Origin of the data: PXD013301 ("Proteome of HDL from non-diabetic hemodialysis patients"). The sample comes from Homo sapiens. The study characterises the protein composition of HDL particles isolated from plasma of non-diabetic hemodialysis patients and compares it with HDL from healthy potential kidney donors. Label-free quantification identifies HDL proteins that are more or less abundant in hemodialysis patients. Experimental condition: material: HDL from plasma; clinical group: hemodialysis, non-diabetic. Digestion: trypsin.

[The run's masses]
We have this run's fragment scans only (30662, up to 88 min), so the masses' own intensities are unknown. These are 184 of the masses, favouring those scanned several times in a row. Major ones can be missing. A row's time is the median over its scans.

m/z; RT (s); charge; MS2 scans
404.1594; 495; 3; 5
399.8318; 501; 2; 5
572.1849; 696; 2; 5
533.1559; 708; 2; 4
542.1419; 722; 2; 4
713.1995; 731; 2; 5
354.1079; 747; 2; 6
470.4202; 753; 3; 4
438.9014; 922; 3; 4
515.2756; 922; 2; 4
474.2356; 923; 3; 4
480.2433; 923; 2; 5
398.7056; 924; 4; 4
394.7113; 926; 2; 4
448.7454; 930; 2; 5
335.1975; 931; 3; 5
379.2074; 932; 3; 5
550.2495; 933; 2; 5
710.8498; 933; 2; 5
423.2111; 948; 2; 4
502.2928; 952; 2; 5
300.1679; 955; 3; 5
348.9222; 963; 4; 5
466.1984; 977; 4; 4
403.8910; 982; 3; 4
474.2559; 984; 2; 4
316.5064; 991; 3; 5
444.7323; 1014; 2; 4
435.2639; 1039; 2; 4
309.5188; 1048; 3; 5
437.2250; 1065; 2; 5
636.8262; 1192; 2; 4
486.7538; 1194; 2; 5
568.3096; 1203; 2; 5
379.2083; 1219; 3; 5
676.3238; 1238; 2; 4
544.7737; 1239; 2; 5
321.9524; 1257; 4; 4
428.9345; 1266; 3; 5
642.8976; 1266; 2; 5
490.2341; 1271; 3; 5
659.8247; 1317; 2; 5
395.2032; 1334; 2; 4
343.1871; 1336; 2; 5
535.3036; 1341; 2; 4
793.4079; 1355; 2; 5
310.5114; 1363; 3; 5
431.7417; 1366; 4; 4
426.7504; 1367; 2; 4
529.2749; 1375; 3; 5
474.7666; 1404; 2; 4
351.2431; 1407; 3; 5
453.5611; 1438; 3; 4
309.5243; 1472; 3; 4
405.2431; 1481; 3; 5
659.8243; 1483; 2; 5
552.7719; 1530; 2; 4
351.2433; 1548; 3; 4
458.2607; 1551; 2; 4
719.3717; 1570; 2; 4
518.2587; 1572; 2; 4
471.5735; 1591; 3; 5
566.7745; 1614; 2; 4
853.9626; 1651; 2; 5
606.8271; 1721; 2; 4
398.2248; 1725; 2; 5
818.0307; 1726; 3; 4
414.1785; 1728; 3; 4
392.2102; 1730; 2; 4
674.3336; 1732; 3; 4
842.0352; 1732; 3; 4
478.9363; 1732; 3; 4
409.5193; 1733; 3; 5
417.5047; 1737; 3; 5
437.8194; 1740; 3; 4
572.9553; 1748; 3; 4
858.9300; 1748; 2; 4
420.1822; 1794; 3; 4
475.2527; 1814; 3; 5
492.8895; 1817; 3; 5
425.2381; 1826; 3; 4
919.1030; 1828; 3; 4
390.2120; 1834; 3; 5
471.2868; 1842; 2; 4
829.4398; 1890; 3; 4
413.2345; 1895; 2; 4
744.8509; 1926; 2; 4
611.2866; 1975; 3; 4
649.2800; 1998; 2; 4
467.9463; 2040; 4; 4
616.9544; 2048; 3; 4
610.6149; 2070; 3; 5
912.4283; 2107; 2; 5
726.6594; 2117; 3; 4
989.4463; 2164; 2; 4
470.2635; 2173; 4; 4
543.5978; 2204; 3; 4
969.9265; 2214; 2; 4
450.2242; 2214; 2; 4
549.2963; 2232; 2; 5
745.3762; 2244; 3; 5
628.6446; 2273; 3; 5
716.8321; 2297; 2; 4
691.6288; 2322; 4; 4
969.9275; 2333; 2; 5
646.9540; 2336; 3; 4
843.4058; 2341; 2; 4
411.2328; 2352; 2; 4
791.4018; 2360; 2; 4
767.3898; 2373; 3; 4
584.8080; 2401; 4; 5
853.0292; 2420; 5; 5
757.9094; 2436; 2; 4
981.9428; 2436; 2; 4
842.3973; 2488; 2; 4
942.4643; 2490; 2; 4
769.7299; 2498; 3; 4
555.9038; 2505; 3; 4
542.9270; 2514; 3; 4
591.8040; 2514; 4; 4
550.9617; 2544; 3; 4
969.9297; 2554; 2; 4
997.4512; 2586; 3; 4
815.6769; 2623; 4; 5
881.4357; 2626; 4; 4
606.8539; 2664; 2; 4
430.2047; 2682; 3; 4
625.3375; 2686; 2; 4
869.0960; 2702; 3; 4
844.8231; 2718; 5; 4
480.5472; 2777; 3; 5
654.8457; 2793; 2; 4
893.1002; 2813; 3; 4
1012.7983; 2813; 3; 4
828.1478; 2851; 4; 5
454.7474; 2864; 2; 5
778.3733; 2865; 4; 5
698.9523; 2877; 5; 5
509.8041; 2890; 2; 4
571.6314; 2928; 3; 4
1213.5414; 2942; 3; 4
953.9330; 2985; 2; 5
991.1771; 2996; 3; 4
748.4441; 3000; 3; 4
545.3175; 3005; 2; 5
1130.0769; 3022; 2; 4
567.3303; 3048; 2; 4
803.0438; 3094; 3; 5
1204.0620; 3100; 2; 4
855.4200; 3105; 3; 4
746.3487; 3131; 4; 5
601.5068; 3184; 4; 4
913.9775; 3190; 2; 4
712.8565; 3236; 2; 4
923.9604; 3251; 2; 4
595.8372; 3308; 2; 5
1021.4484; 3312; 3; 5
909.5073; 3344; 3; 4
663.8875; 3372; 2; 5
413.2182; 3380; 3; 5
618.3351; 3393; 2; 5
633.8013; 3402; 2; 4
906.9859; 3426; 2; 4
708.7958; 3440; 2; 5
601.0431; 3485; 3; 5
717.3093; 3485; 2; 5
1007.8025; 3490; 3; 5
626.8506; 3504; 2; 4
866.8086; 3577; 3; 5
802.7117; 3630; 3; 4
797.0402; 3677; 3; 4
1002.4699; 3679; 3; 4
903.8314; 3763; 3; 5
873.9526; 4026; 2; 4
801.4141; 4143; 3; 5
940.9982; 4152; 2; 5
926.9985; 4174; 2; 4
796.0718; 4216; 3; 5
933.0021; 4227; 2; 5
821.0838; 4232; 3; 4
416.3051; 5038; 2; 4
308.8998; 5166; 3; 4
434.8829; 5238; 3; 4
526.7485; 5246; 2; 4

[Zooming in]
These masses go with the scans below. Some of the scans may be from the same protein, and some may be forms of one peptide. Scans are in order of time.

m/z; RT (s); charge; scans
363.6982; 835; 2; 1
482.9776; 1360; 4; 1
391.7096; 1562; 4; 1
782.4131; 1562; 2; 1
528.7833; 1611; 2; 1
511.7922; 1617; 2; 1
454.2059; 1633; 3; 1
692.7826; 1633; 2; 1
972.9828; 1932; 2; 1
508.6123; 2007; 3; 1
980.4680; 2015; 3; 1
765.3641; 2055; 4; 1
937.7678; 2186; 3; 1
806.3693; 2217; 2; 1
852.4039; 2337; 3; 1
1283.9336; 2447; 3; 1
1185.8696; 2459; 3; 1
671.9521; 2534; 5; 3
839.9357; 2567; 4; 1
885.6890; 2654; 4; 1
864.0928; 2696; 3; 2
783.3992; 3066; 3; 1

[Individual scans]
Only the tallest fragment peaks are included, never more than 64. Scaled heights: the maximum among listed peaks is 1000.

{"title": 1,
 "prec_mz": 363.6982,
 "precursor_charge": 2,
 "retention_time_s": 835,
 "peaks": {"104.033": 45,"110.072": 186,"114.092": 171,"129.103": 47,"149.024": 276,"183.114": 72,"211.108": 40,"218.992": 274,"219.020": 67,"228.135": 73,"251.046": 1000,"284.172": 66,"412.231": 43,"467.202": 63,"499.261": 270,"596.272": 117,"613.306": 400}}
First choice: INSGAHK, 99%
Protein: Apolipoprotein B-100 (APOB, P04114)
Ion assignments:
110.072  H immonium
129.103  y1-H2O
211.108  b2-NH3
228.135  b2
284.172  y2
412.231  y4
499.261  y5
613.306  y6

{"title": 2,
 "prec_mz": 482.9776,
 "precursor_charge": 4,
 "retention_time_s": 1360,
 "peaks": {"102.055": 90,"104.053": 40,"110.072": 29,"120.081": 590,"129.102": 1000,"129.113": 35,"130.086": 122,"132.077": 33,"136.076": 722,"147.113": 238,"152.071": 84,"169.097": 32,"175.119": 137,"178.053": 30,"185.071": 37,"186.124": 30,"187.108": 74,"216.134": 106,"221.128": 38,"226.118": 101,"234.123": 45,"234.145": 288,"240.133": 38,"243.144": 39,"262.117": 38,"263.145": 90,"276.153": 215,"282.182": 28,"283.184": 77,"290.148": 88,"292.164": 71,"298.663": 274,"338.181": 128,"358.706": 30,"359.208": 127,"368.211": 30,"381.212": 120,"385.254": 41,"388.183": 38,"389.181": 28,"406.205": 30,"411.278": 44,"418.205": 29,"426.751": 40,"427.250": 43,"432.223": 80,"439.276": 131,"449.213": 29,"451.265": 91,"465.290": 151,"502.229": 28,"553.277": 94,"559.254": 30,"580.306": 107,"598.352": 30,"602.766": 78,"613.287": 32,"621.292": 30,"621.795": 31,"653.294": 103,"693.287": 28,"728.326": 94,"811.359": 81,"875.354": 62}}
First choice: YKNFATSNKM(ox)DMTFSK, 90%; else YKNFATSNKMDM(ox)TFSK, 5%
Protein: Apolipoprotein B-100 (APOB, P04114)
Ion assignments (first sequence):
104.053  M immonium
120.081  F immonium
129.102  y1-H2O
130.086  y1-NH3
136.076  Y immonium
147.113  y1
216.134  y2-H2O
234.123  int. NF-CO
234.145  y2
243.144  int. KN
262.117  int. NF
292.164  b2
381.212  y3
389.181  b3-NH3
406.205  b3
502.229  y8 2+
553.277  b4
559.254  y9 2+
602.766  y10 2+
621.292  y11-CH4SO 2+
621.795  y11-CH4SO 2+ isotope
653.294  y11 2+
728.326  y6
811.359  y7-CH4SO
875.354  y7

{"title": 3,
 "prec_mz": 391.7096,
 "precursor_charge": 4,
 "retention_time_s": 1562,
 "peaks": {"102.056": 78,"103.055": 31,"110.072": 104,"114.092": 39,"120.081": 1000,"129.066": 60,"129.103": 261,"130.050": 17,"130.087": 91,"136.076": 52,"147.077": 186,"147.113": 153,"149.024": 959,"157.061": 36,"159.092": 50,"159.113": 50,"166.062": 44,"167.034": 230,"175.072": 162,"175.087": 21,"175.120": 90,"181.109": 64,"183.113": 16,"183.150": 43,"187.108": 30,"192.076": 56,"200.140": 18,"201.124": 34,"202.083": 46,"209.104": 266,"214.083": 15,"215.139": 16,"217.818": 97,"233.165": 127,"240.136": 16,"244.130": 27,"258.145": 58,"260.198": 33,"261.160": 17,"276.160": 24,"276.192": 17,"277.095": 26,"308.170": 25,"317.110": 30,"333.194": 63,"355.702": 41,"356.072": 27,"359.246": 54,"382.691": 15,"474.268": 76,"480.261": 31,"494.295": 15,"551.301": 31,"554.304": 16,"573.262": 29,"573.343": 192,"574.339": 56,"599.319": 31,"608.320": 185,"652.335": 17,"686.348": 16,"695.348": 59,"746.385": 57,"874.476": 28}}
First choice: FLDSNIKFSHVEK, 99%
Protein: Apolipoprotein B-100 (APOB, P04114)
Ion assignments:
102.056  E immonium
110.072  H immonium
120.081  F immonium
129.103  y1-H2O
130.087  y1-NH3
147.113  y1
233.165  a2
258.145  y2-H2O
261.160  b2
276.160  y2
317.110  int. DSN
551.301  y9 2+
599.319  y5
652.335  y11 2+
746.385  y6
874.476  y7

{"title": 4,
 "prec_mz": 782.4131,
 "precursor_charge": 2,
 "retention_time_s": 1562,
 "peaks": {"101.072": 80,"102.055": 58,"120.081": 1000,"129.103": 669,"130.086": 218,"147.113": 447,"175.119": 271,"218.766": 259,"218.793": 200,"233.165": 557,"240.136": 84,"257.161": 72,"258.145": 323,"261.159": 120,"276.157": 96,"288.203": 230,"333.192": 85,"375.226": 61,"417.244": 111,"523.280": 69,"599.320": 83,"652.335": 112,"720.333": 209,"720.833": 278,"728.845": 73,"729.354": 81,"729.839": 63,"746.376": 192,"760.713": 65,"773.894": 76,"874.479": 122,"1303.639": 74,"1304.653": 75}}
Same neutral mass as scan 3, at another charge and at about the same time. Shared peaks include that scan's b2, y1, y2, y5, y6, y7 and y11 2+.
First choice: FLDSNIKFSHVEK, 99%
Protein: Apolipoprotein B-100 (APOB, P04114)
Ion assignments:
102.055  E immonium
120.081  F immonium
129.103  y1-H2O
130.086  y1-NH3
147.113  y1
233.165  a2
258.145  y2-H2O
261.159  b2
276.157  y2
375.226  y3
599.320  y5
652.335  y11 2+
729.354  y6-NH3
746.376  y6
773.894  precursor-NH3 2+
874.479  y7
1303.639  y11
1304.653  y11 isotope

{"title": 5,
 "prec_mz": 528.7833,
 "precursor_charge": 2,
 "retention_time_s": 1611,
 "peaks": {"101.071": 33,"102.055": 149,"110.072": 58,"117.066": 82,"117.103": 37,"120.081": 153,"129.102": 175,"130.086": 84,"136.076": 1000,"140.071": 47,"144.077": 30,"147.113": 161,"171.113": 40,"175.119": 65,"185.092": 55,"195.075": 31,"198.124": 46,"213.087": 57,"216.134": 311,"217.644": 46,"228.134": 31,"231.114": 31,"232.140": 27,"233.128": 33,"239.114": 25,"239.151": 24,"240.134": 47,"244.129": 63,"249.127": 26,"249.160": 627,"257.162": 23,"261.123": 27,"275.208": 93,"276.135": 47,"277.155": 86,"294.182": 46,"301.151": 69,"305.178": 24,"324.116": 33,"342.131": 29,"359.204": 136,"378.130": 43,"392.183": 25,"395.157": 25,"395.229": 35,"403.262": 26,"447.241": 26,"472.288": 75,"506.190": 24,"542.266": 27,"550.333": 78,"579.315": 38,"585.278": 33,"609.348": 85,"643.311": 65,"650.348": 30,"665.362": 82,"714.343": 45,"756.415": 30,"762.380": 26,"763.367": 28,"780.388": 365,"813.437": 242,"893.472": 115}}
First choice: (cam)-SVGFHLPSR, 65%; else none of these, 35%
Protein: Apolipoprotein B-100 (APOB, P04114), if the peptide is right
Ion assignments:
110.072  H immonium
117.066  a1
120.081  F immonium
175.119  y1
216.134  a2
228.134  y4-NH3 2+
244.129  b2
301.151  b3
305.178  y5 2+
359.204  y3
472.288  y4
585.278  b5
609.348  y5
756.415  y6
813.437  y7

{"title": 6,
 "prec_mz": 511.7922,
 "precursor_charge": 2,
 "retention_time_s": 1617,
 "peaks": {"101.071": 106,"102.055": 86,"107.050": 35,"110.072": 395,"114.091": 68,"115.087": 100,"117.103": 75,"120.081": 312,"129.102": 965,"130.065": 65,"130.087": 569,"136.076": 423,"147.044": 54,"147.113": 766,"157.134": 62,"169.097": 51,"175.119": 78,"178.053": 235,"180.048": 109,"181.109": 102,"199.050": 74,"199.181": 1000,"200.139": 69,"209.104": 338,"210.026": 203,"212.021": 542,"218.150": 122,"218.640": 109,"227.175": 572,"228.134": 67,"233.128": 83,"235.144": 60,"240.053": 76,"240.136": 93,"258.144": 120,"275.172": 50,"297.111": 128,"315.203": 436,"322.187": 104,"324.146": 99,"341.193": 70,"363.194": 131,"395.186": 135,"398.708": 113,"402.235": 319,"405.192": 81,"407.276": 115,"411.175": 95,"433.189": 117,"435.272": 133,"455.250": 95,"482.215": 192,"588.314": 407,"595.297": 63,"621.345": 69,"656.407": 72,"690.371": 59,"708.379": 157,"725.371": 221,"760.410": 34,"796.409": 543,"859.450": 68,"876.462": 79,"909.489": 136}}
First choice: ILAHWSPAK, 99%
Protein: Apolipoprotein B-100 (APOB, P04114)
Ion assignments:
110.072  H immonium
129.102  y1-H2O
130.087  y1-NH3
147.113  y1
169.097  int. PA
181.109  int. AH-CO
199.181  a2
200.139  y2-H2O
209.104  int. AH
218.150  y2
227.175  b2
315.203  y3
322.187  int. LAH
324.146  int. HW
363.194  y6 2+
395.186  int. AHW
398.708  y7 2+
402.235  y4
407.276  a4
411.175  int. HWS
435.272  b4
455.250  y8 2+
482.215  int. AHWS
588.314  y5
621.345  b5
690.371  b6-H2O
708.379  b6
725.371  y6
796.409  y7
909.489  y8

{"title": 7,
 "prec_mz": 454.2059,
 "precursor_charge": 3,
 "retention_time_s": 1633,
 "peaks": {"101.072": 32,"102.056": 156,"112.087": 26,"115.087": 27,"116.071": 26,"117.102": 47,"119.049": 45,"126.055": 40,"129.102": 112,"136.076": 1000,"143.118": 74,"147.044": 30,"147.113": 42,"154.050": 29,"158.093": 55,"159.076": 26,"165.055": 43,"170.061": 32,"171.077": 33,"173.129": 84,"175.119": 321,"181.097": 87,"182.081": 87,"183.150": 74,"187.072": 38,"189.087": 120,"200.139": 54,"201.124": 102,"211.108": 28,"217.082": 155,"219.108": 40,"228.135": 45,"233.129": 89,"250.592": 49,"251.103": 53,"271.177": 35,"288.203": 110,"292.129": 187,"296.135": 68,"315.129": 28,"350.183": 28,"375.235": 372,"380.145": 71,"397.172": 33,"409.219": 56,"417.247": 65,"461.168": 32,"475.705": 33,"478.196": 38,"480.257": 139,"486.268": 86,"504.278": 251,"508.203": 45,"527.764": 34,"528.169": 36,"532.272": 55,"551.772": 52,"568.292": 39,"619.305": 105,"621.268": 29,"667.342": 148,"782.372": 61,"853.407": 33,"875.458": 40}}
First choice: SEYQADYESLR, 99%
Protein: Apolipoprotein B-100 (APOB, P04114)
Ion assignments:
101.072  Q immonium
102.056  E immonium
112.087  R-NH3 immonium
136.076  Y immonium
158.093  y1-NH3
159.076  int. AD-CO
173.129  int. SL-CO
175.119  y1
187.072  int. AD
189.087  a2
201.124  int. SL
217.082  b2
271.177  y2-NH3
288.203  y2
292.129  int. YQ
315.129  int. QAD
375.235  y3
380.145  b3
478.196  int. YQAD
486.268  y4-H2O
504.278  y4
508.203  b4
667.342  y5
782.372  y6
853.407  y7

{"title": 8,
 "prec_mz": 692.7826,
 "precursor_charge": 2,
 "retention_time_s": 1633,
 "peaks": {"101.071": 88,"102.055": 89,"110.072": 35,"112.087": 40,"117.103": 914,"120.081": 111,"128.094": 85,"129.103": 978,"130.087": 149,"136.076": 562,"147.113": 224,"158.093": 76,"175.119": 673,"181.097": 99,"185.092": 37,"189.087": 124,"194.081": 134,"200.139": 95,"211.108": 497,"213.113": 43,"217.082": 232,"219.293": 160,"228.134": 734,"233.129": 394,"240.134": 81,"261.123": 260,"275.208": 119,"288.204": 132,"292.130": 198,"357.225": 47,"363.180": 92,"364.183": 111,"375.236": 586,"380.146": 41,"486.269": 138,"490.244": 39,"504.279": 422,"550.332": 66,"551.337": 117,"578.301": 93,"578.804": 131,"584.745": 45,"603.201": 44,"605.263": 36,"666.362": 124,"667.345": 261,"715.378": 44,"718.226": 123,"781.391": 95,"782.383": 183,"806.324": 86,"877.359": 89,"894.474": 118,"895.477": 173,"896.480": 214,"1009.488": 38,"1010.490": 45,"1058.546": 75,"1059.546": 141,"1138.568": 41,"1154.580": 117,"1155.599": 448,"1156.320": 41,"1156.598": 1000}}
Against scan 7, this peptide measures about 23.95 Da heavier. Shared peaks include scan 7's b2, b3, y1, y2, y3, y4 and y5. Moved by the same mass: scan 7's y6 to 806.324, y7 to 877.359.
First choice: SEYQADYESLR with an aluminium ion in place of three protons (+23.958 Da); the site is not settled, 90%
Protein: Apolipoprotein B-100 (APOB, P04114)
Ion assignments:
101.071  Q immonium
102.055  E immonium
112.087  R-NH3 immonium
136.076  Y immonium
158.093  y1-NH3
175.119  y1
189.087  a2
217.082  b2
288.204  y2
357.225  y3-H2O
375.236  y3
380.146  b3
486.269  y4-H2O
504.279  y4
584.745  y9 2+
667.345  y5
718.226  b6
806.324  y6
877.359  y7

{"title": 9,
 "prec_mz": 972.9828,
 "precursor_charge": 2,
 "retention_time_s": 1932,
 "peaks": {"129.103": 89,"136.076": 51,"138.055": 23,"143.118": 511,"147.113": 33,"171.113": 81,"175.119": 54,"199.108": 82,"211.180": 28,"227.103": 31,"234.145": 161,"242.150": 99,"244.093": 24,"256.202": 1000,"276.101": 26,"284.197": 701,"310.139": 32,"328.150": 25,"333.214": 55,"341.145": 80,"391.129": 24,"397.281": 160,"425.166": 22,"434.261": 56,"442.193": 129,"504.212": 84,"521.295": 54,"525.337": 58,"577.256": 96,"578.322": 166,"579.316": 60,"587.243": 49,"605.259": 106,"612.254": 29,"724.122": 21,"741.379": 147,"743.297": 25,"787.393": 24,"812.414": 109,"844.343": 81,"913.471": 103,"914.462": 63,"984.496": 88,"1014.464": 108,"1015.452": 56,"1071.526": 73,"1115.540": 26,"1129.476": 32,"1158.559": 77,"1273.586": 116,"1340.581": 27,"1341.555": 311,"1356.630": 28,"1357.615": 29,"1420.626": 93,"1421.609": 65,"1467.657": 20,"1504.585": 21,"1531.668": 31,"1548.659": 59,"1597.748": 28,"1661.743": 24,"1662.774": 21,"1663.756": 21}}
First choice: (cam)-LLLQM(ox)DSSATAYGSTVSK, 85%; else none of these, 15%
Protein: Apolipoprotein B-100 (APOB, P04114)
Ion assignments:
129.103  y1-H2O
136.076  Y immonium
143.118  a1
147.113  y1
171.113  b1
234.145  y2
242.150  int. LQ
256.202  a2
276.101  int. QM(ox)
284.197  b2
333.214  y3
391.129  int. QM(ox)D
397.281  b3
434.261  y4
504.212  int. LQM(ox)D
521.295  y5
525.337  b4
578.322  y6
741.379  y7
787.393  b6
812.414  y8
913.471  y9
984.496  y10
1071.526  y11
1115.540  b10-H2O
1158.559  y12
1273.586  y13
1356.630  y14-CH4SO
1420.626  y14
1531.668  y15-NH3
1548.659  y15
1661.743  y16

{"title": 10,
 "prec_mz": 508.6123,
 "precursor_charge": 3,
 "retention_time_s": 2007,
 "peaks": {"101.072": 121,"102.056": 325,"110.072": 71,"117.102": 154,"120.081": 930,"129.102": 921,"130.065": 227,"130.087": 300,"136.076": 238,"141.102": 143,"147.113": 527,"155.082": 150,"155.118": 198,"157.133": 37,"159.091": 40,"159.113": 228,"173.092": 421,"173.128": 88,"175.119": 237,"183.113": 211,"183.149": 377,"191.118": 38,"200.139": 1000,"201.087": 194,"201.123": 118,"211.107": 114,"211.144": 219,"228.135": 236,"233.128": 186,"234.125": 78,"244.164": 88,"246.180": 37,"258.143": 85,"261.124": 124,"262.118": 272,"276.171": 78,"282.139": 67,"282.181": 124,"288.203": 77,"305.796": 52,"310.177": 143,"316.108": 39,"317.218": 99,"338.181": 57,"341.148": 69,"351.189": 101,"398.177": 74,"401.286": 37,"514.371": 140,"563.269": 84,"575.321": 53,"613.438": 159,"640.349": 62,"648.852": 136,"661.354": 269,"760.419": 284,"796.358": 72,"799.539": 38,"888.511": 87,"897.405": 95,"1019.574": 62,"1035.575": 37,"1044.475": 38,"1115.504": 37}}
First choice: NIFNFKVSQEGLK, 99%
Protein: Apolipoprotein B-100 (APOB, P04114)
Ion assignments:
101.072  Q immonium
102.056  E immonium
120.081  F immonium
129.102  y1-H2O
130.087  y1-NH3
147.113  y1
159.113  y3 2+
200.139  a2
211.107  b2-NH3
228.135  b2
317.218  y3
575.321  y10 2+
648.852  y11 2+
661.354  y6
760.419  y7
888.511  y8
1035.575  y9

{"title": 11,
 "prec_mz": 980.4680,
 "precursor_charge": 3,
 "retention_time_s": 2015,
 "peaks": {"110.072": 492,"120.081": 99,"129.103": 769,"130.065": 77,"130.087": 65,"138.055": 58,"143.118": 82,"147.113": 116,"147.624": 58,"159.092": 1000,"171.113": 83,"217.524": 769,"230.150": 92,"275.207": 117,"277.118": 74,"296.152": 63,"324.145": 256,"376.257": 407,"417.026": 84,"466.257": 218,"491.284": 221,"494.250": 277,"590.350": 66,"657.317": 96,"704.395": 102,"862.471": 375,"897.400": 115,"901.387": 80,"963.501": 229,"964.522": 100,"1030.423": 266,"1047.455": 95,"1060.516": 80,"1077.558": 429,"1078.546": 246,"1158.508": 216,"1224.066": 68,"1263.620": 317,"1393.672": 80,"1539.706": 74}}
First choice: VAWHYDEEKIEFEWNTGTNVDTKK, 99%
Protein: Apolipoprotein B-100 (APOB, P04114)
Ion assignments:
110.072  H immonium
120.081  F immonium
129.103  y1-H2O
130.087  y1-NH3
143.118  a2
147.113  y1
159.092  W immonium
171.113  b2
230.150  int. TK
275.207  y2
277.118  int. EF
296.152  int. WH-CO
324.145  int. WH
376.257  y3
466.257  a4
491.284  y4
494.250  b4
590.350  y5
657.317  b5
704.395  y6
862.471  y8
901.387  b7
963.501  y9
1030.423  b8
1060.516  y10-NH3
1077.558  y10
1158.508  b9
1263.620  y11

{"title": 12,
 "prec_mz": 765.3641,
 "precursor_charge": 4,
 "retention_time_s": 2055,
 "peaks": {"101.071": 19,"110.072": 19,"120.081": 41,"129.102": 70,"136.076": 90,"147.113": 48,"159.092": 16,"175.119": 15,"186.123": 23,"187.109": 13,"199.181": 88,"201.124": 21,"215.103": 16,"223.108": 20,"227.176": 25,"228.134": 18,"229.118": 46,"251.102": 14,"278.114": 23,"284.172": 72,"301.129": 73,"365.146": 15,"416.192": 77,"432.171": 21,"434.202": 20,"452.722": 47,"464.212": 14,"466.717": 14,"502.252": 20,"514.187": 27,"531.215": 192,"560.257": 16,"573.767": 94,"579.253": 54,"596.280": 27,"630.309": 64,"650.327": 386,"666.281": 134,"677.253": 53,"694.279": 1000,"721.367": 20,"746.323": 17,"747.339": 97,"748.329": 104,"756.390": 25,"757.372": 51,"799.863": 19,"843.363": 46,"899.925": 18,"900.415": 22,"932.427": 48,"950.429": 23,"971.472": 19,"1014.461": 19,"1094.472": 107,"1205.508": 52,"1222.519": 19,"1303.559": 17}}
First choice: YHMKADSVVDLLSYNVQGSGETTYDHK isolated at M+1, 99%
Protein: Apolipoprotein B-100 (APOB, P04114)
Ion assignments:
101.071  Q immonium
110.072  H immonium
129.102  y1-H2O
136.076  Y immonium
147.113  y1
284.172  y2
301.129  b2
365.146  int. SYN
432.171  b3
464.212  int. SYNV
466.717  b8 2+
560.257  b4
573.767  b10 2+
630.309  b11 2+
721.367  b13-H2O 2+
746.323  b6
747.339  y6-NH3
799.863  y14 2+
843.363  y15 2+
899.925  y16 2+
932.427  b8
950.429  y8
1014.461  b9-NH3
1094.472  y10
1205.508  y11-NH3
1222.519  y11

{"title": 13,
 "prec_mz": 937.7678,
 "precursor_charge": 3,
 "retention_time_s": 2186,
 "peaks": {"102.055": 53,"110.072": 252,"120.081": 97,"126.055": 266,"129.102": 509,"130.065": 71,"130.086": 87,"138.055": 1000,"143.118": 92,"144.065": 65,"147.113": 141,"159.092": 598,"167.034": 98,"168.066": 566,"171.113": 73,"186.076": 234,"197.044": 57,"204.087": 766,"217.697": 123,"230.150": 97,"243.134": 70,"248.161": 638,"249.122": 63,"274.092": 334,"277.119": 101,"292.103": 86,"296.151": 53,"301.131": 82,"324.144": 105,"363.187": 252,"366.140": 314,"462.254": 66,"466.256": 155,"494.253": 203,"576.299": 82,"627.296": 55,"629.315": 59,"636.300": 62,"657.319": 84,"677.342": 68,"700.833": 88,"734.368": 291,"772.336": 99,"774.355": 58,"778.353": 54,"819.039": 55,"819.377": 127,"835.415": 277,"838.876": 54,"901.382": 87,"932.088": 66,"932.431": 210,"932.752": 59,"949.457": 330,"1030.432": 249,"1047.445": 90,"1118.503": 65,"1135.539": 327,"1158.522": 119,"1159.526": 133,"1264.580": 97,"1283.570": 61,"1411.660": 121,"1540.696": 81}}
Against scan 11, the neutral mass is about 128.10 Da lighter. The peaks in common include scan 11's b2, b4, b5, b7, b8, b9 and y1. Moved by the same mass: that scan's y3 to 248.161 (y2 here), y4 to 363.187 (y3 here), y5 to 462.254 (y4 here), y6 to 576.299 (y5 here), y8 to 734.368 (y7 here).
First choice: VAWHYDEEKIEFEWNTGTNVDTK, 99%
Protein: Apolipoprotein B-100 (APOB, P04114)
Ion assignments:
102.055  E immonium
110.072  H immonium
120.081  F immonium
129.102  y1-H2O
130.086  y1-NH3
143.118  a2
147.113  y1
159.092  W immonium
171.113  b2
230.150  y2-H2O
243.134  int. IE
248.161  y2
249.122  int. EF-CO
277.119  int. EF
296.151  int. WH-CO
301.131  int. HY
324.144  int. WH
363.187  y3
462.254  y4
466.256  a4
494.253  b4
576.299  y5
627.296  b10-H2O 2+
629.315  a5
636.300  b10 2+
657.319  b5
677.342  y6
700.833  b11 2+
734.368  y7
772.336  b6
774.355  b12 2+
819.039  y20 3+
819.377  y20 3+ isotope
835.415  y8
838.876  b13 2+
901.382  b7
932.088  precursor-NH3 3+
932.431  y9-NH3
949.457  y9
1030.432  b8
1118.503  b18 2+
1135.539  y10
1158.522  b9
1159.526  y19 2+
1264.580  y11
1411.660  y12
1540.696  y13

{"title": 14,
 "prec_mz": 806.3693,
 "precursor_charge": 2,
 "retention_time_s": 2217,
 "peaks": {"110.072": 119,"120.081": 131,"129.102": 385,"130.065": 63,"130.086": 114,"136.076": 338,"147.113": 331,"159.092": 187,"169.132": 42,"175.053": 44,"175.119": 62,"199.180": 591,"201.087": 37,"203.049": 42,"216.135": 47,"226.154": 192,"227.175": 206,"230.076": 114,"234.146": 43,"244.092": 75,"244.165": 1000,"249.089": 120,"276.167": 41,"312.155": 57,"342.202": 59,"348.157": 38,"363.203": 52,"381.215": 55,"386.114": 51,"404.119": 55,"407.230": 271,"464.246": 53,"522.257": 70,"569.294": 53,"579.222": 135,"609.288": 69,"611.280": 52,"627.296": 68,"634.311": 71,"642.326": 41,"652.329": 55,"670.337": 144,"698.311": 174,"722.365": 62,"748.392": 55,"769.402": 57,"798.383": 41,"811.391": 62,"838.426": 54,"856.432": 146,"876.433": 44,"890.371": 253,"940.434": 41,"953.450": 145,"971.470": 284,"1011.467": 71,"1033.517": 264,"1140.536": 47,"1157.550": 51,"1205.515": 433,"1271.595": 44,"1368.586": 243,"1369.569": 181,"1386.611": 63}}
First choice: M(ox)TS(-h2o)NFPVDLSDYPK, 80%; else none of these, 20%
Protein: Apolipoprotein B-100 (APOB, P04114), if the peptide is right
Ion assignments:
120.081  F immonium
129.102  y1-H2O
130.086  y1-NH3
136.076  Y immonium
147.113  y1
226.154  y2-H2O
244.165  y2
249.089  b2
312.155  int. PVD
407.230  y3
522.257  y4
579.222  b5
609.288  y5
627.296  int. PVDLSD
722.365  y6
890.371  b8
1033.517  y9
1205.515  b11
1368.586  b12

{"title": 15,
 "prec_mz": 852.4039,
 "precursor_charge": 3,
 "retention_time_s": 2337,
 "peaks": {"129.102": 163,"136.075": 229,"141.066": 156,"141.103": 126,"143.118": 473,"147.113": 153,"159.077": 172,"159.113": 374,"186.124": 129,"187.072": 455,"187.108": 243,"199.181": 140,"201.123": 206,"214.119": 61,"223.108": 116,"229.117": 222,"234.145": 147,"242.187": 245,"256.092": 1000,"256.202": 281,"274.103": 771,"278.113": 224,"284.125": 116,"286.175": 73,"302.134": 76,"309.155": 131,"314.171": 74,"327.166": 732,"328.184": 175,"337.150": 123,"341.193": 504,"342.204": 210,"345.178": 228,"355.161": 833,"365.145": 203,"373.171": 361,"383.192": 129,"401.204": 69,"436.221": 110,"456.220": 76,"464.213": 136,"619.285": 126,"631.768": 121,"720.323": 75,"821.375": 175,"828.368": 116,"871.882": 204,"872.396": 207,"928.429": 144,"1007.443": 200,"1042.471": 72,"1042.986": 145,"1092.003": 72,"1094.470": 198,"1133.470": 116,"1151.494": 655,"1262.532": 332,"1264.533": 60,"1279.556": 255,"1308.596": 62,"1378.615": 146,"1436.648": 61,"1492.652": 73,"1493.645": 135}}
First choice: ADSVVDLLSYNVQGSGETTYDH(cam)K, 90%
Protein: Apolipoprotein B-100 (APOB, P04114)
Ion assignments:
129.102  y1-H2O
136.075  Y immonium
147.113  y1
159.077  a2
159.113  int. SV-CO
186.124  int. NV-CO
187.072  b2
187.108  int. SV
201.123  int. LS
214.119  int. NV
229.117  int. DL
256.092  b3-H2O
274.103  b3
278.113  int. YN
284.125  int. DSV-H2O
286.175  int. SVV
302.134  int. DSV
314.171  int. VVD
328.184  int. VDL
341.193  y2
342.204  int. DLL
345.178  a4
355.161  b4-H2O
365.145  int. SYN
373.171  b4
401.204  int. DSVV
456.220  y3
464.213  int. SYNV
619.285  y4
631.768  y11-NH3 2+
720.323  y5
821.375  y6
828.368  y14 2+
871.882  y15 2+
928.429  y16 2+
1007.443  y8
1042.471  y18 2+
1092.003  y19 2+
1094.470  y9
1133.470  y10-H2O
1151.494  y10
1262.532  y11-NH3
1279.556  y11
1378.615  y12
1492.652  y13

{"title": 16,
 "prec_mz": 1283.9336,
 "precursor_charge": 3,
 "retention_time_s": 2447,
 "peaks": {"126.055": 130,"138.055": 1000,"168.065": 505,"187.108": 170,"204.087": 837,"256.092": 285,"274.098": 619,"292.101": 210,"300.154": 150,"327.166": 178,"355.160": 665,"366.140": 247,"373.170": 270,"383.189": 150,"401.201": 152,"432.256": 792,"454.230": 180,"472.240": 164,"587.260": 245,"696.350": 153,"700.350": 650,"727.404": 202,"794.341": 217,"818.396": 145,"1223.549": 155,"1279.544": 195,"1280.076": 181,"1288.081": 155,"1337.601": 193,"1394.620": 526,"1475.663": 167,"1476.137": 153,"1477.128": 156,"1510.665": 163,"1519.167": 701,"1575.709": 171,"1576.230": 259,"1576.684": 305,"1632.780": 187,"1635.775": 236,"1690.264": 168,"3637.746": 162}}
Against scan 15, this peptide measures about 1294.59 Da heavier. Recurring here: scan 15's b3 and b4. Shifted by that mass, divided by the ion's charge: that scan's y2 to 1635.775 (y14 here), y14 2+ to 1475.663 (y26 2+ here), y15 2+ to 1519.167 (y27 2+ here), y16 2+ to 1575.709 (y28 2+ here).
First choice: ADSVVDLLSYNVQGSGETTYDHKNTFTLSC(cam)DGSLR, 90%
Protein: Apolipoprotein B-100 (APOB, P04114)
Ion assignments:
187.108  int. SV
256.092  b3-H2O
274.098  b3
355.160  b4-H2O
373.170  b4
401.201  int. DSVV
432.256  y4
454.230  b5-H2O
472.240  b5
587.260  b6
700.350  b7
794.341  y7
818.396  y14 2+
1223.549  y22 2+
1475.663  y26 2+
1510.665  y27-NH3 2+
1519.167  y27 2+
1575.709  y28 2+
1635.775  y14

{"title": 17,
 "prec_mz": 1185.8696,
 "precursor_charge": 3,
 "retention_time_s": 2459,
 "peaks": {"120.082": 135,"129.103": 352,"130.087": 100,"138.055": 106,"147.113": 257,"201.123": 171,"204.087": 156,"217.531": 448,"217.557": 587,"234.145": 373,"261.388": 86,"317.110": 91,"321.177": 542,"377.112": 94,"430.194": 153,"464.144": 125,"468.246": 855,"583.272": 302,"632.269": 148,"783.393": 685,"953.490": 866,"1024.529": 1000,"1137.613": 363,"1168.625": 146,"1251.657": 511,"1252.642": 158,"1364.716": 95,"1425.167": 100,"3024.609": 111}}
First choice: LSNDMM(ox)GSYAEM(ox)KFDHTNSLNIAGLSLDFSSK, 40%; else LSNDM(ox)M(ox)GSYAEMKFDHTNSLNIAGLSLDFSSK, 25%; else LSNDM(ox)MGSYAEM(ox)KFDHTNSLNIAGLSLDFSSK, 25%
Protein: Apolipoprotein B-100 (APOB, P04114)
Ion assignments (first sequence):
120.082  F immonium
129.103  y1-H2O
130.087  y1-NH3
147.113  y1
201.123  b2
234.145  y2
317.110  int. SND
321.177  y3
430.194  b4
468.246  y4
583.272  y5
783.393  y7
953.490  y9
1024.529  y10
1137.613  y11
1251.657  y12

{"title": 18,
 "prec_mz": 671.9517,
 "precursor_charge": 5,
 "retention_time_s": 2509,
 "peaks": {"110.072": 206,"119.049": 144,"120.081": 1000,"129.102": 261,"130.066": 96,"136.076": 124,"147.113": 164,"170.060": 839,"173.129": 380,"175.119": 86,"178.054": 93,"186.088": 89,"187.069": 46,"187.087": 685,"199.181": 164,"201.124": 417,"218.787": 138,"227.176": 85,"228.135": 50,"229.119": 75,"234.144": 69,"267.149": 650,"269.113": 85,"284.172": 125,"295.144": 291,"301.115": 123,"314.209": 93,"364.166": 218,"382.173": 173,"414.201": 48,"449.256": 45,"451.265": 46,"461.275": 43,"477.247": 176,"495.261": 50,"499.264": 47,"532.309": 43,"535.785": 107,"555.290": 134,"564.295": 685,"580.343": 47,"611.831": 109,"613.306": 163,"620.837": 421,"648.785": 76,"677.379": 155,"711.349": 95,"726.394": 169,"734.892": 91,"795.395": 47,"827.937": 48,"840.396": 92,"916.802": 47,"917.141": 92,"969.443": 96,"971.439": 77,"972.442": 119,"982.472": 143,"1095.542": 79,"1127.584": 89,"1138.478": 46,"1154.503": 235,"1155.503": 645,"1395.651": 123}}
Relative to scan 1, the neutral mass is about 2629.34 Da heavier. Shared peaks include that scan's y2, y5 and y6.
First choice: FFSLLSGSLNSHGLELNADILGTDKINSGAHK, 90%
Protein: Apolipoprotein B-100 (APOB, P04114)
Ion assignments:
110.072  H immonium
120.081  F immonium
129.102  y1-H2O
147.113  y1
173.129  int. SL-CO
186.088  int. NA
199.181  int. LL-CO
201.124  int. SL
227.176  int. LL
228.135  int. LN
229.119  int. DI
267.149  a2
284.172  y2
295.144  b2
301.115  int. NAD
314.209  int. SLL
364.166  b3-H2O
382.173  b3
414.201  int. LNAD
461.275  int. FSLL
477.247  b4-H2O
495.261  b4
499.264  y5
535.785  y10 2+
555.290  y11-H2O 2+
564.295  y11 2+
611.831  y12-H2O 2+
613.306  y6
620.837  y12 2+
677.379  y13 2+
726.394  y7
734.892  y14 2+
795.395  b15 2+
916.802  y27 3+
917.141  y27 3+ isotope
1127.584  y11

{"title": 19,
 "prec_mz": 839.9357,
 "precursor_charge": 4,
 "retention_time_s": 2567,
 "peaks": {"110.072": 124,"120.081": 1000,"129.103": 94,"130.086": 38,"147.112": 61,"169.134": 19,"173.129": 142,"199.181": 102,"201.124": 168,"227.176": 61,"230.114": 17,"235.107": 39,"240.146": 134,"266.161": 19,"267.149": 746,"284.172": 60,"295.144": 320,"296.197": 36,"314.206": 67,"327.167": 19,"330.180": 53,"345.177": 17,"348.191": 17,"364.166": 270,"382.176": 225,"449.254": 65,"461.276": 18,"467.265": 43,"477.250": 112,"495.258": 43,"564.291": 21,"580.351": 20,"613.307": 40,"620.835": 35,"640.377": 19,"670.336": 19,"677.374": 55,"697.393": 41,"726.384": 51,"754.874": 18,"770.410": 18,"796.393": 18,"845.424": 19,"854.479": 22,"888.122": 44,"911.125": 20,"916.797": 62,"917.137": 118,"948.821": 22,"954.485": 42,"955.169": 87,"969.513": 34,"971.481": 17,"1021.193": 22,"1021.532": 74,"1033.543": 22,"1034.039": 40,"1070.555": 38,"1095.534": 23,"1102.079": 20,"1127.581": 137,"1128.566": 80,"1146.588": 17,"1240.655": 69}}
First choice: FFSLLSGSLNSHGLELNADILGTDKINSGAHK isolated at M+1, 35%; else FFSLLSGSLN(deam)SHGLELNADILGTDKINSGAHK, 35%; else FFSLLSGSLNSHGLELN(deam)ADILGTDKINSGAHK, 15%; else none of these, 15%
Protein: Apolipoprotein B-100 (APOB, P04114)
Ion assignments (first sequence):
110.072  H immonium
120.081  F immonium
129.103  y1-H2O
130.086  y1-NH3
147.112  y1
173.129  int. SL-CO
199.181  int. LL-CO
201.124  int. SL
227.176  int. LL
235.107  int. FS
266.161  y2-H2O
267.149  a2
284.172  y2
295.144  b2
296.197  int. SLL-H2O
314.206  int. SLL
327.167  int. TDK-H2O
330.180  int. FSL-H2O
345.177  int. TDK
348.191  int. FSL
364.166  b3-H2O
382.176  b3
461.276  int. FSLL
467.265  a4
477.250  b4-H2O
495.258  b4
564.291  y11 2+
613.307  y6
620.835  y12 2+
677.374  y13 2+
726.384  y7
770.410  y15 2+
854.479  y8
916.797  y27 3+
917.137  y27 3+ isotope
954.485  y28 3+
969.513  y9
1021.193  y30 3+
1021.532  y30 3+ isotope
1033.543  y20 2+
1034.039  y20 2+ isotope
1070.555  y10
1102.079  y21 2+
1127.581  y11
1240.655  y12

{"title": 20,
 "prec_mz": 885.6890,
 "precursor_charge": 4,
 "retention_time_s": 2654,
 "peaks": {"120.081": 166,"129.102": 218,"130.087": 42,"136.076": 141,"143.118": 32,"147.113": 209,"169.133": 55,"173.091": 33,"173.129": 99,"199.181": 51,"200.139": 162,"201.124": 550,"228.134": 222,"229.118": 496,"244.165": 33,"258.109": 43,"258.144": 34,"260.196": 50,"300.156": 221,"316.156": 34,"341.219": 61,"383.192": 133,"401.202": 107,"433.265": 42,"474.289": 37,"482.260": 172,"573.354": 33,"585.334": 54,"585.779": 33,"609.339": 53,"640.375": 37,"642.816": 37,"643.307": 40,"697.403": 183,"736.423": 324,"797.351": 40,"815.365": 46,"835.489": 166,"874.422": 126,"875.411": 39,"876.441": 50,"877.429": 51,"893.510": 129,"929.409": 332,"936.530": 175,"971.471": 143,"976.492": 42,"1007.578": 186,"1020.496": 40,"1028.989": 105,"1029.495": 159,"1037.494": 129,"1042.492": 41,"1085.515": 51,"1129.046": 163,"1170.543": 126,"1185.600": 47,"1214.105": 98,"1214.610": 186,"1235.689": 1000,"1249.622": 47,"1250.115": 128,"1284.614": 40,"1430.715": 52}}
First choice: FDHTNSLNIAGLSLDFSSKLDNIYSSDKFYK, 90%
Protein: Apolipoprotein B-100 (APOB, P04114)
Ion assignments:
120.081  F immonium
129.102  y1-H2O
130.087  y1-NH3
136.076  Y immonium
147.113  y1
258.144  int. GLS
341.219  int. LNI
585.334  y4
585.779  b11 2+
797.351  b7-H2O
815.365  b7
874.422  y7
929.409  b8
971.471  y16 2+
1020.496  y17-NH3 2+
1028.989  y17 2+
1029.495  y17 2+ isotope
1037.494  y8
1042.492  b9
1129.046  y19 2+
1170.543  b11
1185.600  y20 2+
1214.105  y21 2+
1214.610  y21 2+ isotope
1249.622  y22 2+
1250.115  y22 2+ isotope

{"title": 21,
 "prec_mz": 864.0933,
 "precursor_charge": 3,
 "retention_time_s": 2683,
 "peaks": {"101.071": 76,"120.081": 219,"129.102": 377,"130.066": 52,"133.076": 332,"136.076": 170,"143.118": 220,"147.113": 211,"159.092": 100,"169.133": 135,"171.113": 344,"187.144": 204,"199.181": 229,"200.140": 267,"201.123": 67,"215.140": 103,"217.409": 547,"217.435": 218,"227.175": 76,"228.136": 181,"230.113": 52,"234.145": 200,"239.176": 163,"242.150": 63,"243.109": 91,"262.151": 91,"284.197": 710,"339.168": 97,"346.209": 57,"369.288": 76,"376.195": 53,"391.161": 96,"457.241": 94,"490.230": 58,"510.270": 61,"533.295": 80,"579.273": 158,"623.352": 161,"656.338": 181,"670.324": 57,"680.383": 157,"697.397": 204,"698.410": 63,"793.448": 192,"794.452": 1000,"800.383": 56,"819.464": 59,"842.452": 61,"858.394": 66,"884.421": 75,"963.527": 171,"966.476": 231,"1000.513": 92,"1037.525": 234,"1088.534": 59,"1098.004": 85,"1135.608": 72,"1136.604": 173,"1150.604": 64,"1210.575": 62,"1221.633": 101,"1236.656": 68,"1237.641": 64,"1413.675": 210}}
First choice: GLLIFDASSSWGPQMSASVH(cam)LDSK, 30%; else GLLIFDASSSWGPQMSASVHLD(cam)SK, 10%; else none of these, 60%
Protein: Apolipoprotein B-100 (APOB, P04114), if the peptide is right
Ion assignments (first sequence):
101.071  Q immonium
120.081  F immonium
129.102  y1-H2O
143.118  a2
147.113  y1
159.092  W immonium
171.113  b2
234.145  y2
284.197  b3
457.241  y8 2+
656.338  y5
670.324  y12-NH3 2+
800.383  y14 2+
1000.513  y9
1210.575  y22 2+
1413.675  y13

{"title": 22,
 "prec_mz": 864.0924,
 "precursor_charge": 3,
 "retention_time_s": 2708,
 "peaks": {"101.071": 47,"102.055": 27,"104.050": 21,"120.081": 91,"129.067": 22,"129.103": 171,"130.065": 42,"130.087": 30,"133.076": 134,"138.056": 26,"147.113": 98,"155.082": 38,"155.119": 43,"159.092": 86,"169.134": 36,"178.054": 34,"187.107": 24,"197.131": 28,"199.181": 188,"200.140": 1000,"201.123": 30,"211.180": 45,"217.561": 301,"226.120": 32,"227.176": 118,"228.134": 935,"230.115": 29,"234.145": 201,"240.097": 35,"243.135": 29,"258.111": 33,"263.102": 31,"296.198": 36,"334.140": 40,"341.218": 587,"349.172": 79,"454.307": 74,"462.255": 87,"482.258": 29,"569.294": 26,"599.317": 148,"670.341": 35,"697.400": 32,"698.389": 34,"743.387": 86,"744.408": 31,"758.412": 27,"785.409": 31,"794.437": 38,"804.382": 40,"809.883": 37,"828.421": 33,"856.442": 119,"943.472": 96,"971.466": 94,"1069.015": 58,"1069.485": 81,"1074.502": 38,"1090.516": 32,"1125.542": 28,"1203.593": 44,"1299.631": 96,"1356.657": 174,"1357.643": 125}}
First choice: (cam)-GLLIFDASSSWGPQMSASVHLDSK, 75%; else none of these, 25%
Protein: Apolipoprotein B-100 (APOB, P04114), if the peptide is right
Ion assignments:
101.071  Q immonium
104.050  M immonium
120.081  F immonium
129.103  y1-H2O
130.087  y1-NH3
147.113  y1
155.082  int. GP
159.092  W immonium
187.107  int. SV
199.181  int. LL-CO
200.140  a2
226.120  int. PQ
227.176  int. LL
228.134  b2
234.145  y2
263.102  int. FD
334.140  int. FDA
341.218  b3
349.172  y3
454.307  b4
462.255  y4
599.317  y5
698.389  y6
785.409  y7
856.442  y8
943.472  y9
1125.542  y21 2+
1299.631  y12
1356.657  y13

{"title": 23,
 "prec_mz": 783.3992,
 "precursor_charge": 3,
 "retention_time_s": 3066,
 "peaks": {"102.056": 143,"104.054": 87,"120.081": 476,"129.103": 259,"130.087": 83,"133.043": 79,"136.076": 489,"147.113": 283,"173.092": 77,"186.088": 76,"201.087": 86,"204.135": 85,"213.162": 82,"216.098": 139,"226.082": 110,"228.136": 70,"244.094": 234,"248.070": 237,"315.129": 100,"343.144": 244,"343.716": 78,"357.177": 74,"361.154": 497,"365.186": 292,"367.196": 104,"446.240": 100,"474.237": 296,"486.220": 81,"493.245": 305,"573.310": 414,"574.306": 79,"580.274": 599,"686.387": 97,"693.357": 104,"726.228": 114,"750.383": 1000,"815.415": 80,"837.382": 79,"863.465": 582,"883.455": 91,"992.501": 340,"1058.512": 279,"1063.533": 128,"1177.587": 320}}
First choice: C(cam)SLLVLENELNAELGLSGASMK, 99%
Protein: Apolipoprotein B-100 (APOB, P04114)
Ion assignments:
102.056  E immonium
104.054  M immonium
129.103  y1-H2O
130.087  y1-NH3
133.043  a1
147.113  y1
173.092  int. AE-CO
186.088  int. NA
201.087  int. AE
216.098  int. SGA
226.082  int. EN-H2O
228.136  int. LN
244.094  int. EN
248.070  b2
315.129  int. NAE
343.144  b3-H2O
357.177  int. LEN
361.154  b3
365.186  y3
446.240  a4
474.237  b4
486.220  int. LENE
493.245  y5
573.310  b5
580.274  y6
686.387  b6
693.357  y7
750.383  y8
863.465  y9
992.501  y10
1058.512  b9
1063.533  y11
1177.587  y12

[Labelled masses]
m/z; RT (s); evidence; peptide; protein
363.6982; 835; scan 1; INSGAHK; APOB
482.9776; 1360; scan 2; YKNFATSNKM(ox)DMTFSK (site uncertain); APOB
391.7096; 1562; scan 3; FLDSNIKFSHVEK; APOB
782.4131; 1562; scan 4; FLDSNIKFSHVEK; APOB
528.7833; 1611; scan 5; (cam)-SVGFHLPSR (uncertain); APOB, if the peptide is right
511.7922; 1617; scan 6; ILAHWSPAK; APOB
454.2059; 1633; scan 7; SEYQADYESLR; APOB
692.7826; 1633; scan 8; SEYQADYESLR and an aluminium ion in place of three protons (+23.958 Da), position not fixed by the fragments; APOB
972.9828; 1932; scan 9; (cam)-LLLQM(ox)DSSATAYGSTVSK; APOB
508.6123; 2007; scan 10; NIFNFKVSQEGLK; APOB
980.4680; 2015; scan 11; VAWHYDEEKIEFEWNTGTNVDTKK; APOB
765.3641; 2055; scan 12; YHMKADSVVDLLSYNVQGSGETTYDHK isolated at M+1; APOB
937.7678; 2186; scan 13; VAWHYDEEKIEFEWNTGTNVDTK; APOB
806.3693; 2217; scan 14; M(ox)TS(-h2o)NFPVDLSDYPK (uncertain); APOB, if the peptide is right
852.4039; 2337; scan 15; ADSVVDLLSYNVQGSGETTYDH(cam)K; APOB
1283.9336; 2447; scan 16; ADSVVDLLSYNVQGSGETTYDHKNTFTLSC(cam)DGSLR; APOB
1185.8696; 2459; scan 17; LSNDMM(ox)GSYAEM(ox)KFDHTNSLNIAGLSLDFSSK (site uncertain); APOB
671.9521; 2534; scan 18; FFSLLSGSLNSHGLELNADILGTDKINSGAHK; APOB
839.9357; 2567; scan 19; FFSLLSGSLNSHGLELNADILGTDKINSGAHK isolated at M+1 (modification uncertain); APOB
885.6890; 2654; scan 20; FDHTNSLNIAGLSLDFSSKLDNIYSSDKFYK; APOB
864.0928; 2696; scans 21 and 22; (cam)-GLLIFDASSSWGPQMSASVHLDSK (uncertain); APOB, if the peptide is right
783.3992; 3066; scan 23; C(cam)SLLVLENELNAELGLSGASMK; APOB

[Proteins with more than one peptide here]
- Scans 1, 2, 3, 4, 6, 7, 8, 9, 10, 11, 12, 13, 15, 16, 17, 18, 19, 20 and 23: 16 peptides of Apolipoprotein B-100 (APOB, P04114). These scans cover residues 1137-1163, 1165-1188, 1389-1427, 1430-1442, 1578-1593, 1600-1642, 1662-1683 and 1725-1781 of its 4563 residues. Scans 5, 14, 21 and 22 may belong here too.